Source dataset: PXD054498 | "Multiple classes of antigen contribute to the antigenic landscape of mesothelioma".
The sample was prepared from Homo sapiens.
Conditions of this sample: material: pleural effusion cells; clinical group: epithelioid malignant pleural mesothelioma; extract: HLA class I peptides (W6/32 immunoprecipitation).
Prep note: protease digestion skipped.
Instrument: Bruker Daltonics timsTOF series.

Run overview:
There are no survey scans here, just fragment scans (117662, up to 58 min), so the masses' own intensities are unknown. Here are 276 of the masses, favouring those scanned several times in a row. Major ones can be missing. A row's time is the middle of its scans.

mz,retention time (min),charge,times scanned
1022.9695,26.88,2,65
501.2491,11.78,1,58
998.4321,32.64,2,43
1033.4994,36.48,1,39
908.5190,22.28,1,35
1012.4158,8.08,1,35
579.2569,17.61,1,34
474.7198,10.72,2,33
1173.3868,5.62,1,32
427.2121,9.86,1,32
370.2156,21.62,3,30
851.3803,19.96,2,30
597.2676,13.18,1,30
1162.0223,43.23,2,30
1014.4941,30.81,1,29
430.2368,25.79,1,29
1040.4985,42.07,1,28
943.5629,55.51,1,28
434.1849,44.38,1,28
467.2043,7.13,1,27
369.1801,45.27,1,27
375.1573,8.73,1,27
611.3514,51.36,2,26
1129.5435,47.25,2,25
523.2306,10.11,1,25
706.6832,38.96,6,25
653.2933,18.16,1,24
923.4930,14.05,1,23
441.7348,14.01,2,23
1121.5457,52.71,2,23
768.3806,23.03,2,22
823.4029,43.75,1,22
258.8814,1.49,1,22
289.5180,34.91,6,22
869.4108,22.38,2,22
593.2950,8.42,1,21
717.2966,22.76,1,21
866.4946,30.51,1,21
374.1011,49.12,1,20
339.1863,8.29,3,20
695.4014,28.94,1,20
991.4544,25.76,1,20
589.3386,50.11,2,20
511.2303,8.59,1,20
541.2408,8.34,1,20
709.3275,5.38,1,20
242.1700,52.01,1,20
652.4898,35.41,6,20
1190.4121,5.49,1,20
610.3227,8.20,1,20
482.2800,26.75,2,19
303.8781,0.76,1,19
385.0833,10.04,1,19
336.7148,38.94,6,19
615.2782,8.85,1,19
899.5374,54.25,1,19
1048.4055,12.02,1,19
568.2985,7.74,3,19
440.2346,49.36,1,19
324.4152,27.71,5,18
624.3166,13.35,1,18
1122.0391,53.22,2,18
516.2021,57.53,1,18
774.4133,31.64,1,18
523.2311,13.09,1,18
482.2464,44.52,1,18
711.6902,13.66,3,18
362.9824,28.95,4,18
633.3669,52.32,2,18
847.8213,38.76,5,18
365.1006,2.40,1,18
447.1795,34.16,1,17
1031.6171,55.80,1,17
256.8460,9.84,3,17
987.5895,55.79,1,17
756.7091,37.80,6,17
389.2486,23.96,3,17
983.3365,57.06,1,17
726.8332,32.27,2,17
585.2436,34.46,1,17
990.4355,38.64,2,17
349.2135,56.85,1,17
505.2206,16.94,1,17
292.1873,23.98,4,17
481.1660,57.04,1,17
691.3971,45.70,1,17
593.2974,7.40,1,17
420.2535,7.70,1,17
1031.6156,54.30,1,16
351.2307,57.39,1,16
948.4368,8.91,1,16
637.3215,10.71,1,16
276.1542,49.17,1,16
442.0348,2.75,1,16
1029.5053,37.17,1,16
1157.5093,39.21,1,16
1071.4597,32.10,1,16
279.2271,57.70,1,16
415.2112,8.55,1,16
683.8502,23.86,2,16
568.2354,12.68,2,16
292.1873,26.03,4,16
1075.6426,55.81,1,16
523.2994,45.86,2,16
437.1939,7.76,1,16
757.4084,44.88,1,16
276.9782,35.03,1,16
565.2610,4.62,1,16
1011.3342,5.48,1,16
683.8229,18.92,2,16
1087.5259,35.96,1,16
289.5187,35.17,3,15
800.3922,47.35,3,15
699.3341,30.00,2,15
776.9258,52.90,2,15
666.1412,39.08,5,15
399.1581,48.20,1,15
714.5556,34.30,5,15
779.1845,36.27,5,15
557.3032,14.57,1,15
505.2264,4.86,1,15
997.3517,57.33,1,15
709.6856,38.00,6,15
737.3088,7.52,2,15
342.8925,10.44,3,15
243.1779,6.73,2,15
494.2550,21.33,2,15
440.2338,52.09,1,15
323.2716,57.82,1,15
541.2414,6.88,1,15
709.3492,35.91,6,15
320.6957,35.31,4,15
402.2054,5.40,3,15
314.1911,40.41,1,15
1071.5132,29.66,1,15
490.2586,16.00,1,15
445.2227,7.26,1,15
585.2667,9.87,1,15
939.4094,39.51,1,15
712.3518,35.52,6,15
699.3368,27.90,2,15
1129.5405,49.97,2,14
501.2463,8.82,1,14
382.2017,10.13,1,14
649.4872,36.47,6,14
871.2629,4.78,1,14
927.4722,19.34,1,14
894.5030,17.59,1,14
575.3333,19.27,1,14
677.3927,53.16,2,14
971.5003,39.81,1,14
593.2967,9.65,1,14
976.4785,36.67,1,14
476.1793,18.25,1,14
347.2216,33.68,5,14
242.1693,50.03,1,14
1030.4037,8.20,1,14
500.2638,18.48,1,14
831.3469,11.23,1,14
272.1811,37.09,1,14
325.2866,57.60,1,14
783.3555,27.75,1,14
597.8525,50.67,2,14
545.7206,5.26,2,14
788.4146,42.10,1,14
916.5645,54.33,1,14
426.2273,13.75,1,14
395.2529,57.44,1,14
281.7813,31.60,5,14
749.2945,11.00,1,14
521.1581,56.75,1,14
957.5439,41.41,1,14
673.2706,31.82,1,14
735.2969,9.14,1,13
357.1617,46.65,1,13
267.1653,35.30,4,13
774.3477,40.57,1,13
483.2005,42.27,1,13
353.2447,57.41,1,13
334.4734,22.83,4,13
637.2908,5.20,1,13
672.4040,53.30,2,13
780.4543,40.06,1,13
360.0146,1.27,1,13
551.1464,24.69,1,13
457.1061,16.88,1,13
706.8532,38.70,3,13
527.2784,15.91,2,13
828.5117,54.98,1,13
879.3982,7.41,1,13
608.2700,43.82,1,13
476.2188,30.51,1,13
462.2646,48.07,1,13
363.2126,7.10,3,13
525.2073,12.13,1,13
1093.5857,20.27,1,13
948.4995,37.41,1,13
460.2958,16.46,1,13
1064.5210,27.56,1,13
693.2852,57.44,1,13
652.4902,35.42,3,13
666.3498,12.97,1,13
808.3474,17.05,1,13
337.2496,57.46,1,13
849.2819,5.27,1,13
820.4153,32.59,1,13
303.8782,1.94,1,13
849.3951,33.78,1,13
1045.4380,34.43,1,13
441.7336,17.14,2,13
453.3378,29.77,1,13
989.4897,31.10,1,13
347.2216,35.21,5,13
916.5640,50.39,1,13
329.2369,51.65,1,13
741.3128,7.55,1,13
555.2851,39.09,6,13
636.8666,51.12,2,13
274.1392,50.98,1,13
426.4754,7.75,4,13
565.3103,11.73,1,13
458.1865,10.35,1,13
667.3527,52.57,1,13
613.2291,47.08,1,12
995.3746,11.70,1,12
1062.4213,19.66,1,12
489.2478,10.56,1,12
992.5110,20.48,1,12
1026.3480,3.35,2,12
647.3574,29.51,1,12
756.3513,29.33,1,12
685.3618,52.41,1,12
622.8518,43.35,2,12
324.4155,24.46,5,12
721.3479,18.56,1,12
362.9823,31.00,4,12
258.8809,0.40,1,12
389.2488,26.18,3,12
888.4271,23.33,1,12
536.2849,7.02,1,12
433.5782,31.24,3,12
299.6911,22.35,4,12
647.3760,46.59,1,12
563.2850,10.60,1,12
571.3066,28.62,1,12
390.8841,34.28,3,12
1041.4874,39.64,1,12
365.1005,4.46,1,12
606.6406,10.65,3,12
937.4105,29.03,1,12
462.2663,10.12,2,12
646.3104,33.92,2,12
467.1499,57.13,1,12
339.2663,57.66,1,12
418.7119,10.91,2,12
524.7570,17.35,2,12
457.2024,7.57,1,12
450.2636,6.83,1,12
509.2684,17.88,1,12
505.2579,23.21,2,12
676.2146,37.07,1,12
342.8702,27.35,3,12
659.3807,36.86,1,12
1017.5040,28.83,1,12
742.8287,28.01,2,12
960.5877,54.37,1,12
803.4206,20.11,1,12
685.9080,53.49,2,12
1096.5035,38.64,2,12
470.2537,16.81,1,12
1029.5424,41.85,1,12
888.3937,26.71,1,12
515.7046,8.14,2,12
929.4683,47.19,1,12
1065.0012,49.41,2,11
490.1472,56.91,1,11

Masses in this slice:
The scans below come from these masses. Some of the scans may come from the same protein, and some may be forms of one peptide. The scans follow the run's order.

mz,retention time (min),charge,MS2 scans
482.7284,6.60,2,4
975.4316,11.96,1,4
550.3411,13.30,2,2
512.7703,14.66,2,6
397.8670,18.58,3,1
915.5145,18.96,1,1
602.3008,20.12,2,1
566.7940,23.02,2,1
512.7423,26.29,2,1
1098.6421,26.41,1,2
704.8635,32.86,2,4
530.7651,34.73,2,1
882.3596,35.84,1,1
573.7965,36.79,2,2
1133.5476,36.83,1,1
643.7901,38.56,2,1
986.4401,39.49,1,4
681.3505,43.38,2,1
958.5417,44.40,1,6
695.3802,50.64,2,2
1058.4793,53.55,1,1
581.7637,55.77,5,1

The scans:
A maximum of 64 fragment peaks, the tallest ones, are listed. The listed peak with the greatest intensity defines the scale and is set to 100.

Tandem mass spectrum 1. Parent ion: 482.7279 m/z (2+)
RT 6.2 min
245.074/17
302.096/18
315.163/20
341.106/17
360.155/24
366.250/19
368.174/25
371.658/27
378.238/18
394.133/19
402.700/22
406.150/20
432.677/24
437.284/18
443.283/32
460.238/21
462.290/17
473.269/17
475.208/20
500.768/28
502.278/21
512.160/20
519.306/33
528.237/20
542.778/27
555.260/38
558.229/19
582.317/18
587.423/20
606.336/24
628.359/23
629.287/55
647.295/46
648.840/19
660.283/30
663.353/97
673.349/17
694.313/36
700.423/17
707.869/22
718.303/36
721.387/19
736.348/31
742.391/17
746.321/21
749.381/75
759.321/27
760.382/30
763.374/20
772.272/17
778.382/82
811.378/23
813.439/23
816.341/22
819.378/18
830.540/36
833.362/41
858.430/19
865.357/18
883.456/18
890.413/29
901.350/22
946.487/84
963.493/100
Peptide matches:
* GEDGSGKTTL | fairly high, 95%
Source protein: Cytoplasmic dynein 1 light intermediate chain 2 (DYNC1LI2, O43237)
Peak assignments:
b3	302.096
b4-H2O	341.106
y4	462.290
y5-NH3	502.278
y5	519.306
y6	606.336
y7	663.353
y8-H2O	760.382
y8	778.382
b9-NH3	816.341
b9	833.362
y9-NH3	890.413

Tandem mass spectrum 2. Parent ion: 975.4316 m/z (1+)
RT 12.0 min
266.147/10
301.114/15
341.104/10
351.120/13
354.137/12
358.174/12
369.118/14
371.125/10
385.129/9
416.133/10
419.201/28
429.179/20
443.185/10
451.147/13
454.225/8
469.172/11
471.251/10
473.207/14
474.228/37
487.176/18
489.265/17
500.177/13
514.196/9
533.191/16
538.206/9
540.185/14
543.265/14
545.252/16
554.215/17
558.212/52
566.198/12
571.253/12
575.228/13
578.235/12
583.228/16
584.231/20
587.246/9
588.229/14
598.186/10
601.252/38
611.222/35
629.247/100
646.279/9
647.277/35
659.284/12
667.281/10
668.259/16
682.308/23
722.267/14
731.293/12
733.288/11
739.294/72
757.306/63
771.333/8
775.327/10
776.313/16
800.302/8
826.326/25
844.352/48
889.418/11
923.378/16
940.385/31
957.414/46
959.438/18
Peptide matches:
* GEDGGAAAQSL | high, 99%
Source protein: Fructose-bisphosphate aldolase C (ALDOC, P09972)
Peak assignments:
DGGA internal	301.114
AAQS internal	358.174
b5	416.133
b6-H2O	469.172
y5-H2O	471.251
b6	487.176
y5	489.265
y6-NH3	543.265
b7	558.212
a8	601.252
b8	629.247
b9-H2O	739.294
b9	757.306
b10-H2O	826.326
b10	844.352
precursor-H2O	957.414

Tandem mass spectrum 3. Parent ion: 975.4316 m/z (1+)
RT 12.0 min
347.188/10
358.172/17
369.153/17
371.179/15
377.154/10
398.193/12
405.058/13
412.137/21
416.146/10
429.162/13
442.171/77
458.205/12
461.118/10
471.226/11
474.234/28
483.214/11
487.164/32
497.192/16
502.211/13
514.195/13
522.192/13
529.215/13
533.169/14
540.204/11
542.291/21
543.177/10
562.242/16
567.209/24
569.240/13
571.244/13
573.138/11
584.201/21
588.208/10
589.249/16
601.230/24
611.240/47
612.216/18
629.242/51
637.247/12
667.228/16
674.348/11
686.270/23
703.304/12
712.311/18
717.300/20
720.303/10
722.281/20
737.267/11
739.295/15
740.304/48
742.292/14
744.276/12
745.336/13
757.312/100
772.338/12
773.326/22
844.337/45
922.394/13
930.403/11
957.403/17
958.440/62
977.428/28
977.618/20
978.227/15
Same precursor as scan 2 and at about the same time. The peaks in common include that scan's b6, b8, b9 and b10.
Peptide matches:
* GEDGGAAAQSL | high, 99%
Source protein: Fructose-bisphosphate aldolase C (ALDOC, P09972)
Peak assignments:
y3	347.188
AAQS internal	358.172
b5	416.146
b6	487.164
b7-H2O	540.204
y6-H2O	542.291
b8-H2O	611.240
b8	629.242
y8	674.348
b9-H2O	739.295
b9-NH3	740.304
b9	757.312
y9-NH3	772.338
b10	844.337
precursor-H2O	957.403
precursor-NH3	958.440

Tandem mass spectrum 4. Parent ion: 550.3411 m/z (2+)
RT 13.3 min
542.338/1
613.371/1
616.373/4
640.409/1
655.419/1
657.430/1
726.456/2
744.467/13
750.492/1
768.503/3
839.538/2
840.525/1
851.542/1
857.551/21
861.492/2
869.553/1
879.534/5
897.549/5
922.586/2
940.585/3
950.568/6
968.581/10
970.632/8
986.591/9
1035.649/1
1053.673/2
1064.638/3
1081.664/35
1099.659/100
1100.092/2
Peptide matches:
* ELLKRKEAL | high, 99%
Source protein: Actin filament-associated protein 1 (AFAP1, Q8N556)
Peak assignments:
KRKE internal	542.338
y5	616.373
b5	640.409
y6-H2O	726.456
y6	744.467
b6-H2O	750.492
b6	768.503
y7-H2O	839.538
y7-NH3	840.525
y7	857.551
a7	869.553
b7-H2O	879.534
b7	897.549
a8	940.585
b8-H2O	950.568
b8	968.581
y8	970.632

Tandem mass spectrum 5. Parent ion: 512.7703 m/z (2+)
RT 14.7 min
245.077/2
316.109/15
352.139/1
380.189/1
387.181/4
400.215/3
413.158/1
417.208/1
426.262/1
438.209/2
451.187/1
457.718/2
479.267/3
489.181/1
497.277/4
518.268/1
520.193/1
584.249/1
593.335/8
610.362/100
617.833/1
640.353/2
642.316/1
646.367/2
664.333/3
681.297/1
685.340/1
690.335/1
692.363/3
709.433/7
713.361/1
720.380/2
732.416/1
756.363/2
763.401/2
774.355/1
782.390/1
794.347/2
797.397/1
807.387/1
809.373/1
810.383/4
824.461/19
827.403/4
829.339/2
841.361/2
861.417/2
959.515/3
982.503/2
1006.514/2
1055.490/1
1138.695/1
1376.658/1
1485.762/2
Peptide matches:
* AEDVPPQRL | fairly high, 90%
Source protein: Tumor necrosis factor alpha-induced protein 2 (TNFAIP2, Q03169)
Peak assignments:
ED internal	245.077
b3	316.109
b8-H2O++	438.209
PPQR internal	479.267
y5-NH3	593.335
y5	610.362
y6	709.433
y7	824.461

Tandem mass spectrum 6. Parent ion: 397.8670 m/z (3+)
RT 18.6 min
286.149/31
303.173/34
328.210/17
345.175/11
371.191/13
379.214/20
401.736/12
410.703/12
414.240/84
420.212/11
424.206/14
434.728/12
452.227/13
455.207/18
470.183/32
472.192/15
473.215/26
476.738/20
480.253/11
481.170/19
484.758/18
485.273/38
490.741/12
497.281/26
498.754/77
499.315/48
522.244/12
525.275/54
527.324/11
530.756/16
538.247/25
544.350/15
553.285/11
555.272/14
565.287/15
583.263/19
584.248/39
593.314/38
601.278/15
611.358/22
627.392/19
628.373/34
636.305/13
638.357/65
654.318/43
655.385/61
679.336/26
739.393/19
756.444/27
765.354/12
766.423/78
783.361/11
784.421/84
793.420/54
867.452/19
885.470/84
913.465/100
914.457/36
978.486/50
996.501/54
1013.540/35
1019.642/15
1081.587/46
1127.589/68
Peptide matches:
* REKLQEEM[+15.9949]L | high, 99%
Source protein: Vimentin (VIM, P08670)
Peak assignments:
b2	286.149
LQE internal	371.191
b3	414.240
y4-CH4SO	473.215
b8-NH3++	522.244
b4	527.324
b8++	530.756
y5-CH4SO	601.278
a5	627.392
b5-NH3	638.357
b5	655.385
b6-H2O	766.423
b6	784.421
a7	885.470
b7	913.465
b7 isotope	914.457
b8-CH4SO	996.501

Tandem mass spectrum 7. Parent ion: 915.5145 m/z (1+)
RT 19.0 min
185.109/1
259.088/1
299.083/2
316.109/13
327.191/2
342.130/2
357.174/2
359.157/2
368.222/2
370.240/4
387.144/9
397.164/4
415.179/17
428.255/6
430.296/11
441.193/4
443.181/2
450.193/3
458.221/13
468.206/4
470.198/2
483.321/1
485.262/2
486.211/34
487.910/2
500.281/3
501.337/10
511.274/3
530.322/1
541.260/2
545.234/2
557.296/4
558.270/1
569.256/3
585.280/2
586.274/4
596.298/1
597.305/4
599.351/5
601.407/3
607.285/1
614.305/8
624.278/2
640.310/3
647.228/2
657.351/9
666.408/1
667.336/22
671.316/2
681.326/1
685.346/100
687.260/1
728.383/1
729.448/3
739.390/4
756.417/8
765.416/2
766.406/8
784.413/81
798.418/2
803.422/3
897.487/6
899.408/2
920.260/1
Peptide matches:
* GEEVAKAVL | high, 99%
Source protein: Band 4.1-like protein 3 (EPB41L3, Q9Y2J2)
Peak assignments:
EE internal	259.088
b3	316.109
VAKA internal	370.240
b4-H2O	397.164
b4	415.179
y4	430.296
a5	458.221
b5-H2O	468.206
b5	486.211
y5	501.337
b6-H2O	596.298
b6	614.305
a7	657.351
b7-H2O	667.336
b7	685.346
y7	729.448
a8	756.417
b8-H2O	766.406
b8	784.413
precursor-H2O	897.487

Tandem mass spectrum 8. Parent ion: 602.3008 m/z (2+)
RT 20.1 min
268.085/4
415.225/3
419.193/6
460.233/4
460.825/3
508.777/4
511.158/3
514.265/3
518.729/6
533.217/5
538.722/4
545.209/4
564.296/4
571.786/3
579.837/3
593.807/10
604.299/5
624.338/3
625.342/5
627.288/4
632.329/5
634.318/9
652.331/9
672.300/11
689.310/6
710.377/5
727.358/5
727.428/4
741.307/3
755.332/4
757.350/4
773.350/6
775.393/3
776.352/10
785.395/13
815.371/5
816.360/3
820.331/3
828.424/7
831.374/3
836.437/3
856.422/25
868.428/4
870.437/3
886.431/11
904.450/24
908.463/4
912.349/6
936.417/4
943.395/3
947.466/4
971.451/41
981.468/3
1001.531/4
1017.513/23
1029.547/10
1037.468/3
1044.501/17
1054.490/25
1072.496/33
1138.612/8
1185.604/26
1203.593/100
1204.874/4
Peptide matches:
* GELKSHGFDTL | high, 99%
Source protein: Tumor necrosis factor alpha-induced protein 2 (TNFAIP2, Q03169)
Peak assignments:
a6	624.338
b6-H2O	634.318
b6	652.331
y6	689.310
y7	776.352
a8	828.424
b8	856.422
y8-H2O	886.431
y8	904.450
b9	971.451
y9	1017.513
a10	1044.501
b10-H2O	1054.490
b10	1072.496
precursor	1203.593

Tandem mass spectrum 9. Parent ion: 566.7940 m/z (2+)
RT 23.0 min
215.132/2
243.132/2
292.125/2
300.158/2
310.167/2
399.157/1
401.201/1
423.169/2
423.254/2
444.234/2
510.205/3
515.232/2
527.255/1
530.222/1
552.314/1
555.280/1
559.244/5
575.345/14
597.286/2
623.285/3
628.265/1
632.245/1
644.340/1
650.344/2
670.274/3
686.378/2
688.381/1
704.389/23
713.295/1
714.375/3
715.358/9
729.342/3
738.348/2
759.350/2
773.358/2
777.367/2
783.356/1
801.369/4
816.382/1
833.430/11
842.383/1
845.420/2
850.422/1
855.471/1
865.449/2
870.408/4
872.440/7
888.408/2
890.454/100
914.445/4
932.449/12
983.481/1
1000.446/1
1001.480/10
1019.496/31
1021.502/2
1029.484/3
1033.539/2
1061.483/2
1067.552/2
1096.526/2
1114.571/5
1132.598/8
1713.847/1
Peptide matches:
* LEGEESRISL | high, 99%
Source protein: Vimentin (VIM, P08670)
Peak assignments:
b2	243.132
b3	300.158
y5	575.345
y6-H2O	686.378
y6	704.389
b7-H2O	783.356
b7	801.369
y7	833.430
y8-H2O	872.440
y8	890.454
b8	914.445
b9-H2O	983.481
b9	1001.480
y9	1019.496

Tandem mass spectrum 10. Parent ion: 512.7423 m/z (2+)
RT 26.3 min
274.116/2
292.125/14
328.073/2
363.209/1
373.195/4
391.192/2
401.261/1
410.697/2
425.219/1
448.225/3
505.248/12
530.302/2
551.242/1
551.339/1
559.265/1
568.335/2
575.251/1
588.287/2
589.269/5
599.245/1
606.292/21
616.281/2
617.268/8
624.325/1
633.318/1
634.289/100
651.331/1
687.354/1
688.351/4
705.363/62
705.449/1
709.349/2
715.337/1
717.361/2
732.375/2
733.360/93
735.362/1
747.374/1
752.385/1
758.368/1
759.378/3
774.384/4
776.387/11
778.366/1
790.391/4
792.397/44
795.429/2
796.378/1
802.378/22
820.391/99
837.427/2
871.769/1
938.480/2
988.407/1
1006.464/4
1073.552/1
Peptide matches:
* RSFGGEVSW | medium, 65%
* RSGFGEVSW | very low, 35%
Two adjacent residues could be the other way round.
Source protein: Pescadillo homolog (PES1, O00541), if the peptide is right
Peak assignments for the first candidate:
y2-H2O	274.116
y2	292.125
a3	363.209
b3-H2O	373.195
y3	391.192
b8++	410.697
b4	448.225
b5	505.248
a6	606.292
b6-H2O	616.281
b6-NH3	617.268
b6	634.289
a7	705.363
b7-H2O	715.337
b7	733.360
a8	792.397
b8-H2O	802.378
b8	820.391

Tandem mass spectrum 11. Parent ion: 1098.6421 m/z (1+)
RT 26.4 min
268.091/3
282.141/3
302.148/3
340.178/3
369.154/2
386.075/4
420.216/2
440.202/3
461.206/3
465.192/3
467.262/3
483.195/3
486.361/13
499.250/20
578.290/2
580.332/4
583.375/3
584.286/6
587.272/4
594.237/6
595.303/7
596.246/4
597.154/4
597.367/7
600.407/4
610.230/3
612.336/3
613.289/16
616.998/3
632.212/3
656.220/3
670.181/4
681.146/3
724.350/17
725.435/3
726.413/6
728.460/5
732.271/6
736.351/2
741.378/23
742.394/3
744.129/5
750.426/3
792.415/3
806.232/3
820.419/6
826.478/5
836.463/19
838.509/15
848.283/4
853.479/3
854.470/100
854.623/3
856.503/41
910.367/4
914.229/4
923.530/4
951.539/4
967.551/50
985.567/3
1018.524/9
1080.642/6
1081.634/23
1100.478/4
Peptide matches:
* LEQQNKILL | high, 99%
Source protein: Vimentin (VIM, P08670)
Peak assignments:
y4	486.361
b4	499.250
y5-NH3	583.375
y5	600.407
b5	613.289
b6-NH3	724.350
y6	728.460
b6	741.378
b6 isotope	742.394
a7	826.478
b7-H2O	836.463
b7	854.470
y7	856.503
b8	967.551
y8	985.567
precursor-H2O	1080.642
precursor-NH3	1081.634

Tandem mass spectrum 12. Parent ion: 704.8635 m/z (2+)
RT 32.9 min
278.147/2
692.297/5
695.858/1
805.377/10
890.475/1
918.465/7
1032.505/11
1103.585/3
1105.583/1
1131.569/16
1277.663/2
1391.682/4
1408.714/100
Peptide matches:
* REYQDLLNVKM | high, 99%
Source protein: Vimentin (VIM, P08670) (or a close relative)
Peak assignments:
y2	278.147
b5	692.297
precursor-H2O++	695.858
b6	805.377
a7	890.475
b7	918.465
b8	1032.505
a9	1103.585
b9	1131.569
precursor	1408.714

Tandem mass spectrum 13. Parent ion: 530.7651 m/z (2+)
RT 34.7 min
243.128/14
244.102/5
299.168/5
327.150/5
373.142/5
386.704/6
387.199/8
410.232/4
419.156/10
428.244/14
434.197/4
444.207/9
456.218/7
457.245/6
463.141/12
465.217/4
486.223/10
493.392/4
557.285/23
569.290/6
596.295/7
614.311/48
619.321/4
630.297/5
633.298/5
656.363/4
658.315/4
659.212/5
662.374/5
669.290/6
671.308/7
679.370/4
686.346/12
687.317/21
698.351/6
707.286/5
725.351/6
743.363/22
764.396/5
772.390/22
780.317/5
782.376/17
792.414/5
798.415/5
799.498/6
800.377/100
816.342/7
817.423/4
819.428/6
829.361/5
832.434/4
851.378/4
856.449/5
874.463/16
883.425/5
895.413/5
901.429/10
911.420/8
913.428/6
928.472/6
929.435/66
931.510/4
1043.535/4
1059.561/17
Peptide matches:
* GEKIEGWEL | high, 99%
Source protein: E3 ubiquitin-protein ligase listerin (LTN1, O94822)
Peak assignments:
y2-H2O	243.128
GW internal	244.102
EGW internal	373.142
b4-H2O	410.232
b4	428.244
b8-H2O++	456.218
b8++	465.217
y4-H2O	486.223
b5	557.285
b6-H2O	596.295
b6	614.311
y5	633.298
a7	772.390
b7-H2O	782.376
b7	800.377
y7-H2O	856.449
y7	874.463
a8	901.429
b8-H2O	911.420
b8	929.435

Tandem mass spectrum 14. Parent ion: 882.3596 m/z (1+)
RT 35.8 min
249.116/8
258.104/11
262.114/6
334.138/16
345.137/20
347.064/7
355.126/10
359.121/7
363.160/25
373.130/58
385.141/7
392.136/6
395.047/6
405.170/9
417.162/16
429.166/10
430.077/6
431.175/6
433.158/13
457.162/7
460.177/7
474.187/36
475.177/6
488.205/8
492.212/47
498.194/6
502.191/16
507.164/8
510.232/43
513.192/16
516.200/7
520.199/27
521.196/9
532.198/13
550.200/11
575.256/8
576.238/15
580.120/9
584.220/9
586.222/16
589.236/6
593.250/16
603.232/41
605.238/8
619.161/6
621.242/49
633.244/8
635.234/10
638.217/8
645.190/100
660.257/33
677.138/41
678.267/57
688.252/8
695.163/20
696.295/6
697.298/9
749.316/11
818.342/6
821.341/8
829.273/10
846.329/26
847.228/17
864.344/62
Peptide matches:
* DAGEFTGW | fairly high, 95%
Source protein: Receptor-interacting serine/threonine-protein kinase 4 (RIPK4, P57078)
Peak assignments:
FT internal	249.116
AGE internal	258.104
y2	262.114
GEF internal	334.138
a4	345.137
b4-H2O	355.126
y3	363.160
b4	373.130
AGEF internal	405.170
y4-H2O	492.212
b5-H2O	502.191
y4	510.232
b5	520.199
b5 isotope	521.196
a6	593.250
b6-H2O	603.232
b6	621.242
b7-H2O	660.257
b7	678.267
y6	696.295
y7-H2O	749.316
precursor-H2O	864.344

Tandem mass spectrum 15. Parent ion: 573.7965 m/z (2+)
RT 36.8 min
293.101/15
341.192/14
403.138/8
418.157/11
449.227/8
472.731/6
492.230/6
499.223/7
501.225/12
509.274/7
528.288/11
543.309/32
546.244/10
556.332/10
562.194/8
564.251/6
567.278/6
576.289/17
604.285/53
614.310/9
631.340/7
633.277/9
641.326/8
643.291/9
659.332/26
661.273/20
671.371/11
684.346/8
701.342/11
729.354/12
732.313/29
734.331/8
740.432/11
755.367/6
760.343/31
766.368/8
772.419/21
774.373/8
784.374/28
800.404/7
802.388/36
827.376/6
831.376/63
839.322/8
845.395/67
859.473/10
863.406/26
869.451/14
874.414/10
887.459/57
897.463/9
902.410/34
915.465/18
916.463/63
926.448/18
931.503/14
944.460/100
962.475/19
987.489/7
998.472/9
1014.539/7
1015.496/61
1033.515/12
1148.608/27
Peptide matches: none found

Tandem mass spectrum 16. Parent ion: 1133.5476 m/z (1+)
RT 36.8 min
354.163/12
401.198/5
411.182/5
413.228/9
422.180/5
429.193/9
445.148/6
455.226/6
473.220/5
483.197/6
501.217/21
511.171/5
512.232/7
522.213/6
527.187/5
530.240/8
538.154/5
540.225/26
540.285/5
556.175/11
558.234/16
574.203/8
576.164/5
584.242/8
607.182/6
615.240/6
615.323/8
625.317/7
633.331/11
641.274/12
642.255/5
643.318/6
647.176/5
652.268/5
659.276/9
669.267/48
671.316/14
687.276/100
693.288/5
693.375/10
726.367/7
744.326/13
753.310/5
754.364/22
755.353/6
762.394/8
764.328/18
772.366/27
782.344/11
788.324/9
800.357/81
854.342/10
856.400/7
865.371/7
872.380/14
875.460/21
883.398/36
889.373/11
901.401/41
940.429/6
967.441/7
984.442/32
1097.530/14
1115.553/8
Peptide matches:
* EELEGEITTL | high, 99%
Source protein: Bone marrow stromal antigen 2 (BST2, Q10589)
Peak assignments:
GEIT internal	401.198
ELEG internal	429.193
a4	473.220
b4	501.217
a5	530.240
b5-H2O	540.225
b5	558.234
y6-H2O	615.323
y6	633.331
a6	659.276
b6-H2O	669.267
b6	687.276
a7	772.366
b7-H2O	782.344
b7	800.357
y8	875.460
b8-H2O	883.398
b8	901.401
b9-H2O	984.442

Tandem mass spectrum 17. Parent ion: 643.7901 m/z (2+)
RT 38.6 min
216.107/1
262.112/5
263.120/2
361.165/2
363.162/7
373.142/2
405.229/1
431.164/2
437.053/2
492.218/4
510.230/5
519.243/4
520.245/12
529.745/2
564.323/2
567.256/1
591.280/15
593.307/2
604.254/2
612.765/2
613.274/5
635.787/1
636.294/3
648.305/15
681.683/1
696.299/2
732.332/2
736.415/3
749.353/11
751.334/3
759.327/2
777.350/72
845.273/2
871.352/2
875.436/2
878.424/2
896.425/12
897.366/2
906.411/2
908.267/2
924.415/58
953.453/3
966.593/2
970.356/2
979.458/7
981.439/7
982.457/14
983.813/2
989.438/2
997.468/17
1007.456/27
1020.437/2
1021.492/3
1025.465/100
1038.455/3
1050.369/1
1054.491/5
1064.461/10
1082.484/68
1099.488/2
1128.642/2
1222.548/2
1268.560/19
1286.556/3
Compared with scan 14, the neutral mass is about 404.21 Da heavier. Shared peaks include that scan's y2, y3, y4 and y6. Shifted by that mass: that scan's b4 to 777.350 (b7 here), b5 to 924.415 (b8 here), b6 to 1025.465 (b9 here), b7 to 1082.484 (b10 here).
Peptide matches:
* RTFDAGEFTGW | high, 99%
Source protein: Receptor-interacting serine/threonine-protein kinase 4 (RIPK4, P57078)
Peak assignments:
y2	262.112
y2 isotope	263.120
y3	363.162
b3	405.229
y4-H2O	492.218
y4	510.230
b4	520.245
b5	591.280
b6	648.305
y6	696.299
a7	749.353
b7-H2O	759.327
b7	777.350
a8	896.425
b8-H2O	906.411
b8	924.415
a9	997.468
b9-H2O	1007.456
b9	1025.465
a10	1054.491
b10-H2O	1064.461
b10	1082.484
precursor	1286.556

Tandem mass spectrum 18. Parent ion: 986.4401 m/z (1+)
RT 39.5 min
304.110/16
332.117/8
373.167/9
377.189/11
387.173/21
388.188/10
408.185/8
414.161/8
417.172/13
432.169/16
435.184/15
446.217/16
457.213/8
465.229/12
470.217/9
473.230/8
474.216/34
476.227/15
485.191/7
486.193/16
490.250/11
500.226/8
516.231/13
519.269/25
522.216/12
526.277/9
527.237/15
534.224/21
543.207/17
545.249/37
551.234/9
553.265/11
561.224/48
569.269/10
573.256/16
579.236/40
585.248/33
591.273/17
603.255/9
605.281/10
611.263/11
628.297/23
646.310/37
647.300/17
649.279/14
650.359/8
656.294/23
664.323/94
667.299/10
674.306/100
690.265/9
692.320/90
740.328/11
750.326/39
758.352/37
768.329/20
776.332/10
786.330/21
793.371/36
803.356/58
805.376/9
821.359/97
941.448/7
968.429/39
Peptide matches:
* FATDSGLEF | high, 99%
Source protein: Zinc finger protein 592 (ZNF592, Q92610)
Peak assignments:
TDS internal	304.110
DSGL internal	373.167
b4-H2O	417.172
b4	435.184
y4	465.229
b5	522.216
a6	551.234
b6-H2O	561.224
b6	579.236
y6-H2O	649.279
a7	664.323
b7-H2O	674.306
b7	692.320
y7-H2O	750.326
y7	768.329
a8	793.371
b8-H2O	803.356
b8	821.359
precursor-H2O	968.429

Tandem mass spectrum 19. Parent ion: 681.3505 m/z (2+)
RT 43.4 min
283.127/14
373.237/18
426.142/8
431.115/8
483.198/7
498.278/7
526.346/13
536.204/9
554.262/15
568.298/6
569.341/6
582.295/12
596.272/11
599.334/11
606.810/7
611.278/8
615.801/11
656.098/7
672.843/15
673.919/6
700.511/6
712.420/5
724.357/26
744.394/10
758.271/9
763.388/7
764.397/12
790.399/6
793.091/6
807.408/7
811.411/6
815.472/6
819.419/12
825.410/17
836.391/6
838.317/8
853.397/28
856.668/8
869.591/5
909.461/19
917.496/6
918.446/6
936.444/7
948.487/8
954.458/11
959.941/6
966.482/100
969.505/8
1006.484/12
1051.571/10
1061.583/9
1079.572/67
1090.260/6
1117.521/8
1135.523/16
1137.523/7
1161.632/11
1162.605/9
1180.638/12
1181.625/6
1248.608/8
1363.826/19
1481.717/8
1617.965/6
Peptide matches:
* LLEKDYFGLTY | high, 99%
Source protein: Band 4.1-like protein 3 (EPB41L3, Q9Y2J2)
Peak assignments:
y2	283.127
KDYF internal	554.262
b5	599.334
y10-H2O++	615.801
precursor-NH3++	672.843
b6-H2O	744.394
b7	909.461
b8-H2O	948.487
b8	966.482
y8	1006.484
a9	1051.571
b9	1079.572
y9-H2O	1117.521
y9	1135.523
b10-H2O	1162.605
b10	1180.638
b10 isotope	1181.625
y10	1248.608

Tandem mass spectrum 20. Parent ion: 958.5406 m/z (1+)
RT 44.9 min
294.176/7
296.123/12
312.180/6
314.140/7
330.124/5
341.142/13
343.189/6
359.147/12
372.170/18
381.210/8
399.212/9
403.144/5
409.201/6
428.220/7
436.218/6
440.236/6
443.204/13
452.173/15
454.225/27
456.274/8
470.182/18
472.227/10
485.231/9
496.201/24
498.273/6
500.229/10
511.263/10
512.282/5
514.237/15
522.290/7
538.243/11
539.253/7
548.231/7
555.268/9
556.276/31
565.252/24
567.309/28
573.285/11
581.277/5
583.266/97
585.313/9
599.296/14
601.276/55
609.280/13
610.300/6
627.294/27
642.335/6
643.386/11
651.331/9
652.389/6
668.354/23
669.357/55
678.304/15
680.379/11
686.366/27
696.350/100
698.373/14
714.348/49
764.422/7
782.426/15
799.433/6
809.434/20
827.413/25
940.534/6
Peptide matches:
* LIDGDSLLI | low, 55%
* LEEAGTILL | very low, 35%
More than one sequence is compatible with the scan.
Peak assignments for the first candidate:
b4-H2O	381.210
b4	399.212
b5	514.237
a6	573.285
b6-H2O	583.266
b6	601.276
a7	686.366
b7-H2O	696.350
b7	714.348
b8-H2O	809.434
precursor-H2O	940.534

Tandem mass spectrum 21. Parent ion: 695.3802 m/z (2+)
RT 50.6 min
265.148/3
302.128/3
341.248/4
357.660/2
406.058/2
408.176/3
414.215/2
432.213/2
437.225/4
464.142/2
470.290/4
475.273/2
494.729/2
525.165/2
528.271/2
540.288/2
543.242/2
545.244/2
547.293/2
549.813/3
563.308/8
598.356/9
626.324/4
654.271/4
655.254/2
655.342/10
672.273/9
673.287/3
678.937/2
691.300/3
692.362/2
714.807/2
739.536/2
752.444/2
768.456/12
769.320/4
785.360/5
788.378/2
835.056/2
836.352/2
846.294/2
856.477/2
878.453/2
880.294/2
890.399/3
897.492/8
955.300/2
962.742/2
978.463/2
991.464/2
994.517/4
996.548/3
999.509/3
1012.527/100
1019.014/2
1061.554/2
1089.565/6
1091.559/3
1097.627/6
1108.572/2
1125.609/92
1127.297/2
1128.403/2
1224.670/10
Peptide matches:
* KVIEQGLEDLVF | high, 98%
Source protein: Histone-lysine N-methyltransferase 2D (KMT2D, O14686)
Peak assignments:
y2	265.148
b3	341.248
b4	470.290
b10++	563.308
b5	598.356
b7	768.456
b8	897.492
b9-H2O	994.517
b9	1012.527
b10-NH3	1108.572
b10	1125.609
b11	1224.670

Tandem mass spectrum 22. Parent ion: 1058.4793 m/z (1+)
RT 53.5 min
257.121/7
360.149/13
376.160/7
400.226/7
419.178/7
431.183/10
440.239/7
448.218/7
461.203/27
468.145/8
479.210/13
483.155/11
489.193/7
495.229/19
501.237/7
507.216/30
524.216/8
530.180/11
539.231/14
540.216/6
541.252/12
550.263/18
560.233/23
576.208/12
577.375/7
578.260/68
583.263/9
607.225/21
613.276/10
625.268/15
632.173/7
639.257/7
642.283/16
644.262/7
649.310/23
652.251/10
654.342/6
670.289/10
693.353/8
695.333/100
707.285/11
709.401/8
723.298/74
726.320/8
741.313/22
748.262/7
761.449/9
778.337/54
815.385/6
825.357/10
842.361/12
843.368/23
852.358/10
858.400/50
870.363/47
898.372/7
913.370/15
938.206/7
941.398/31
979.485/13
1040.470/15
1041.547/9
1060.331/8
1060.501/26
Peptide matches:
* AEYPDFFAV | high, 99%
Source protein: Cationic amino acid transporter 2 (SLC7A2, P52569)
Peak assignments:
PDF internal	360.149
b4	461.203
PDFF internal	507.216
PDFFA internal	578.260
y6	695.333
b6	723.298
a7	842.361
b7-H2O	852.358
y7	858.400
b7	870.363
b8	941.398
precursor-H2O	1040.470

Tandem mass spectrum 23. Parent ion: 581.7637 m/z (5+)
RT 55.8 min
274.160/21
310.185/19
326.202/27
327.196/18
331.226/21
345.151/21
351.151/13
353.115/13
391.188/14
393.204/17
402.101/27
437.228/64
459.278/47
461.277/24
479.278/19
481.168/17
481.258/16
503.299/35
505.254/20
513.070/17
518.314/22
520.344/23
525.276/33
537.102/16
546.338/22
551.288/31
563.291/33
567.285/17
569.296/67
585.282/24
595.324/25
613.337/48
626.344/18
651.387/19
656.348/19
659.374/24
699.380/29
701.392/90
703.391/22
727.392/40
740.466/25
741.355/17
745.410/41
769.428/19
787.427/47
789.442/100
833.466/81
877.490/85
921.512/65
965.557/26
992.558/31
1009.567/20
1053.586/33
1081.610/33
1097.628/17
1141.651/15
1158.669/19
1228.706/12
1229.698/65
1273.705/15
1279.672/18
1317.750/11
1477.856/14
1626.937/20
Peptide matches: unidentified

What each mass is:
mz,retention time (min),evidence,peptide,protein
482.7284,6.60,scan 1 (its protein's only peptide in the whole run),GEDGSGKTTL,DYNC1LI2 (rests on one peptide)
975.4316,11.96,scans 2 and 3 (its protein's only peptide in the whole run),GEDGGAAAQSL,ALDOC (rests on one peptide)
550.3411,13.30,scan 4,ELLKRKEAL,AFAP1
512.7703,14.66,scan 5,AEDVPPQRL,TNFAIP2
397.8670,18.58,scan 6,REKLQEEM[+15.9949]L,VIM
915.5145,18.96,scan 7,GEEVAKAVL,EPB41L3
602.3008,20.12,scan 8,GELKSHGFDTL,TNFAIP2
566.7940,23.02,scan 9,LEGEESRISL,VIM
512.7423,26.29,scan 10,RSFGGEVSW (uncertain),"PES1, if the peptide is right"
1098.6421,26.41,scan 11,LEQQNKILL,VIM
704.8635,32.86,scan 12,REYQDLLNVKM,VIM (or a close relative)
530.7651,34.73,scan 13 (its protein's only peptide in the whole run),GEKIEGWEL,LTN1 (rests on one peptide)
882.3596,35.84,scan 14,DAGEFTGW,RIPK4
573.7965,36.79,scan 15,not assigned,-
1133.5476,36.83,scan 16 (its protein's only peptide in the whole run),EELEGEITTL,BST2 (rests on one peptide)
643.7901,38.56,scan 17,RTFDAGEFTGW,RIPK4
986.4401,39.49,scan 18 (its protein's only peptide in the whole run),FATDSGLEF,ZNF592 (rests on one peptide)
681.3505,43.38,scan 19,LLEKDYFGLTY,EPB41L3
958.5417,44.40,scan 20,LIDGDSLLI (uncertain),-
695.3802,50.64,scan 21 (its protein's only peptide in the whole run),KVIEQGLEDLVF,KMT2D (rests on one peptide)
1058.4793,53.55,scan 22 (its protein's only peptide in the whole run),AEYPDFFAV,SLC7A2 (rests on one peptide)
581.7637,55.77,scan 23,not assigned,-

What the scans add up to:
- Scans 5 and 8: 2 peptides of Tumor necrosis factor alpha-induced protein 2 (TNFAIP2, Q03169). These scans cover residues 344-352 and 455-465 of its 654 residues.
- Scans 6, 9, 11 and 12: 4 peptides of Vimentin (VIM, P08670). These scans cover residues 124-132, 186-194, 381-391 and 404-413 of its 466 residues. 1 of the peptides could also come from a close relative.
- Scans 7 and 19: 2 peptides of Band 4.1-like protein 3 (EPB41L3, Q9Y2J2). These scans cover residues 145-155 and 906-914 of its 1087 residues.
- Scans 14 and 17: 2 peptides of Receptor-interacting serine/threonine-protein kinase 4 (RIPK4, P57078). These scans cover residues 15-25 of its 832 residues.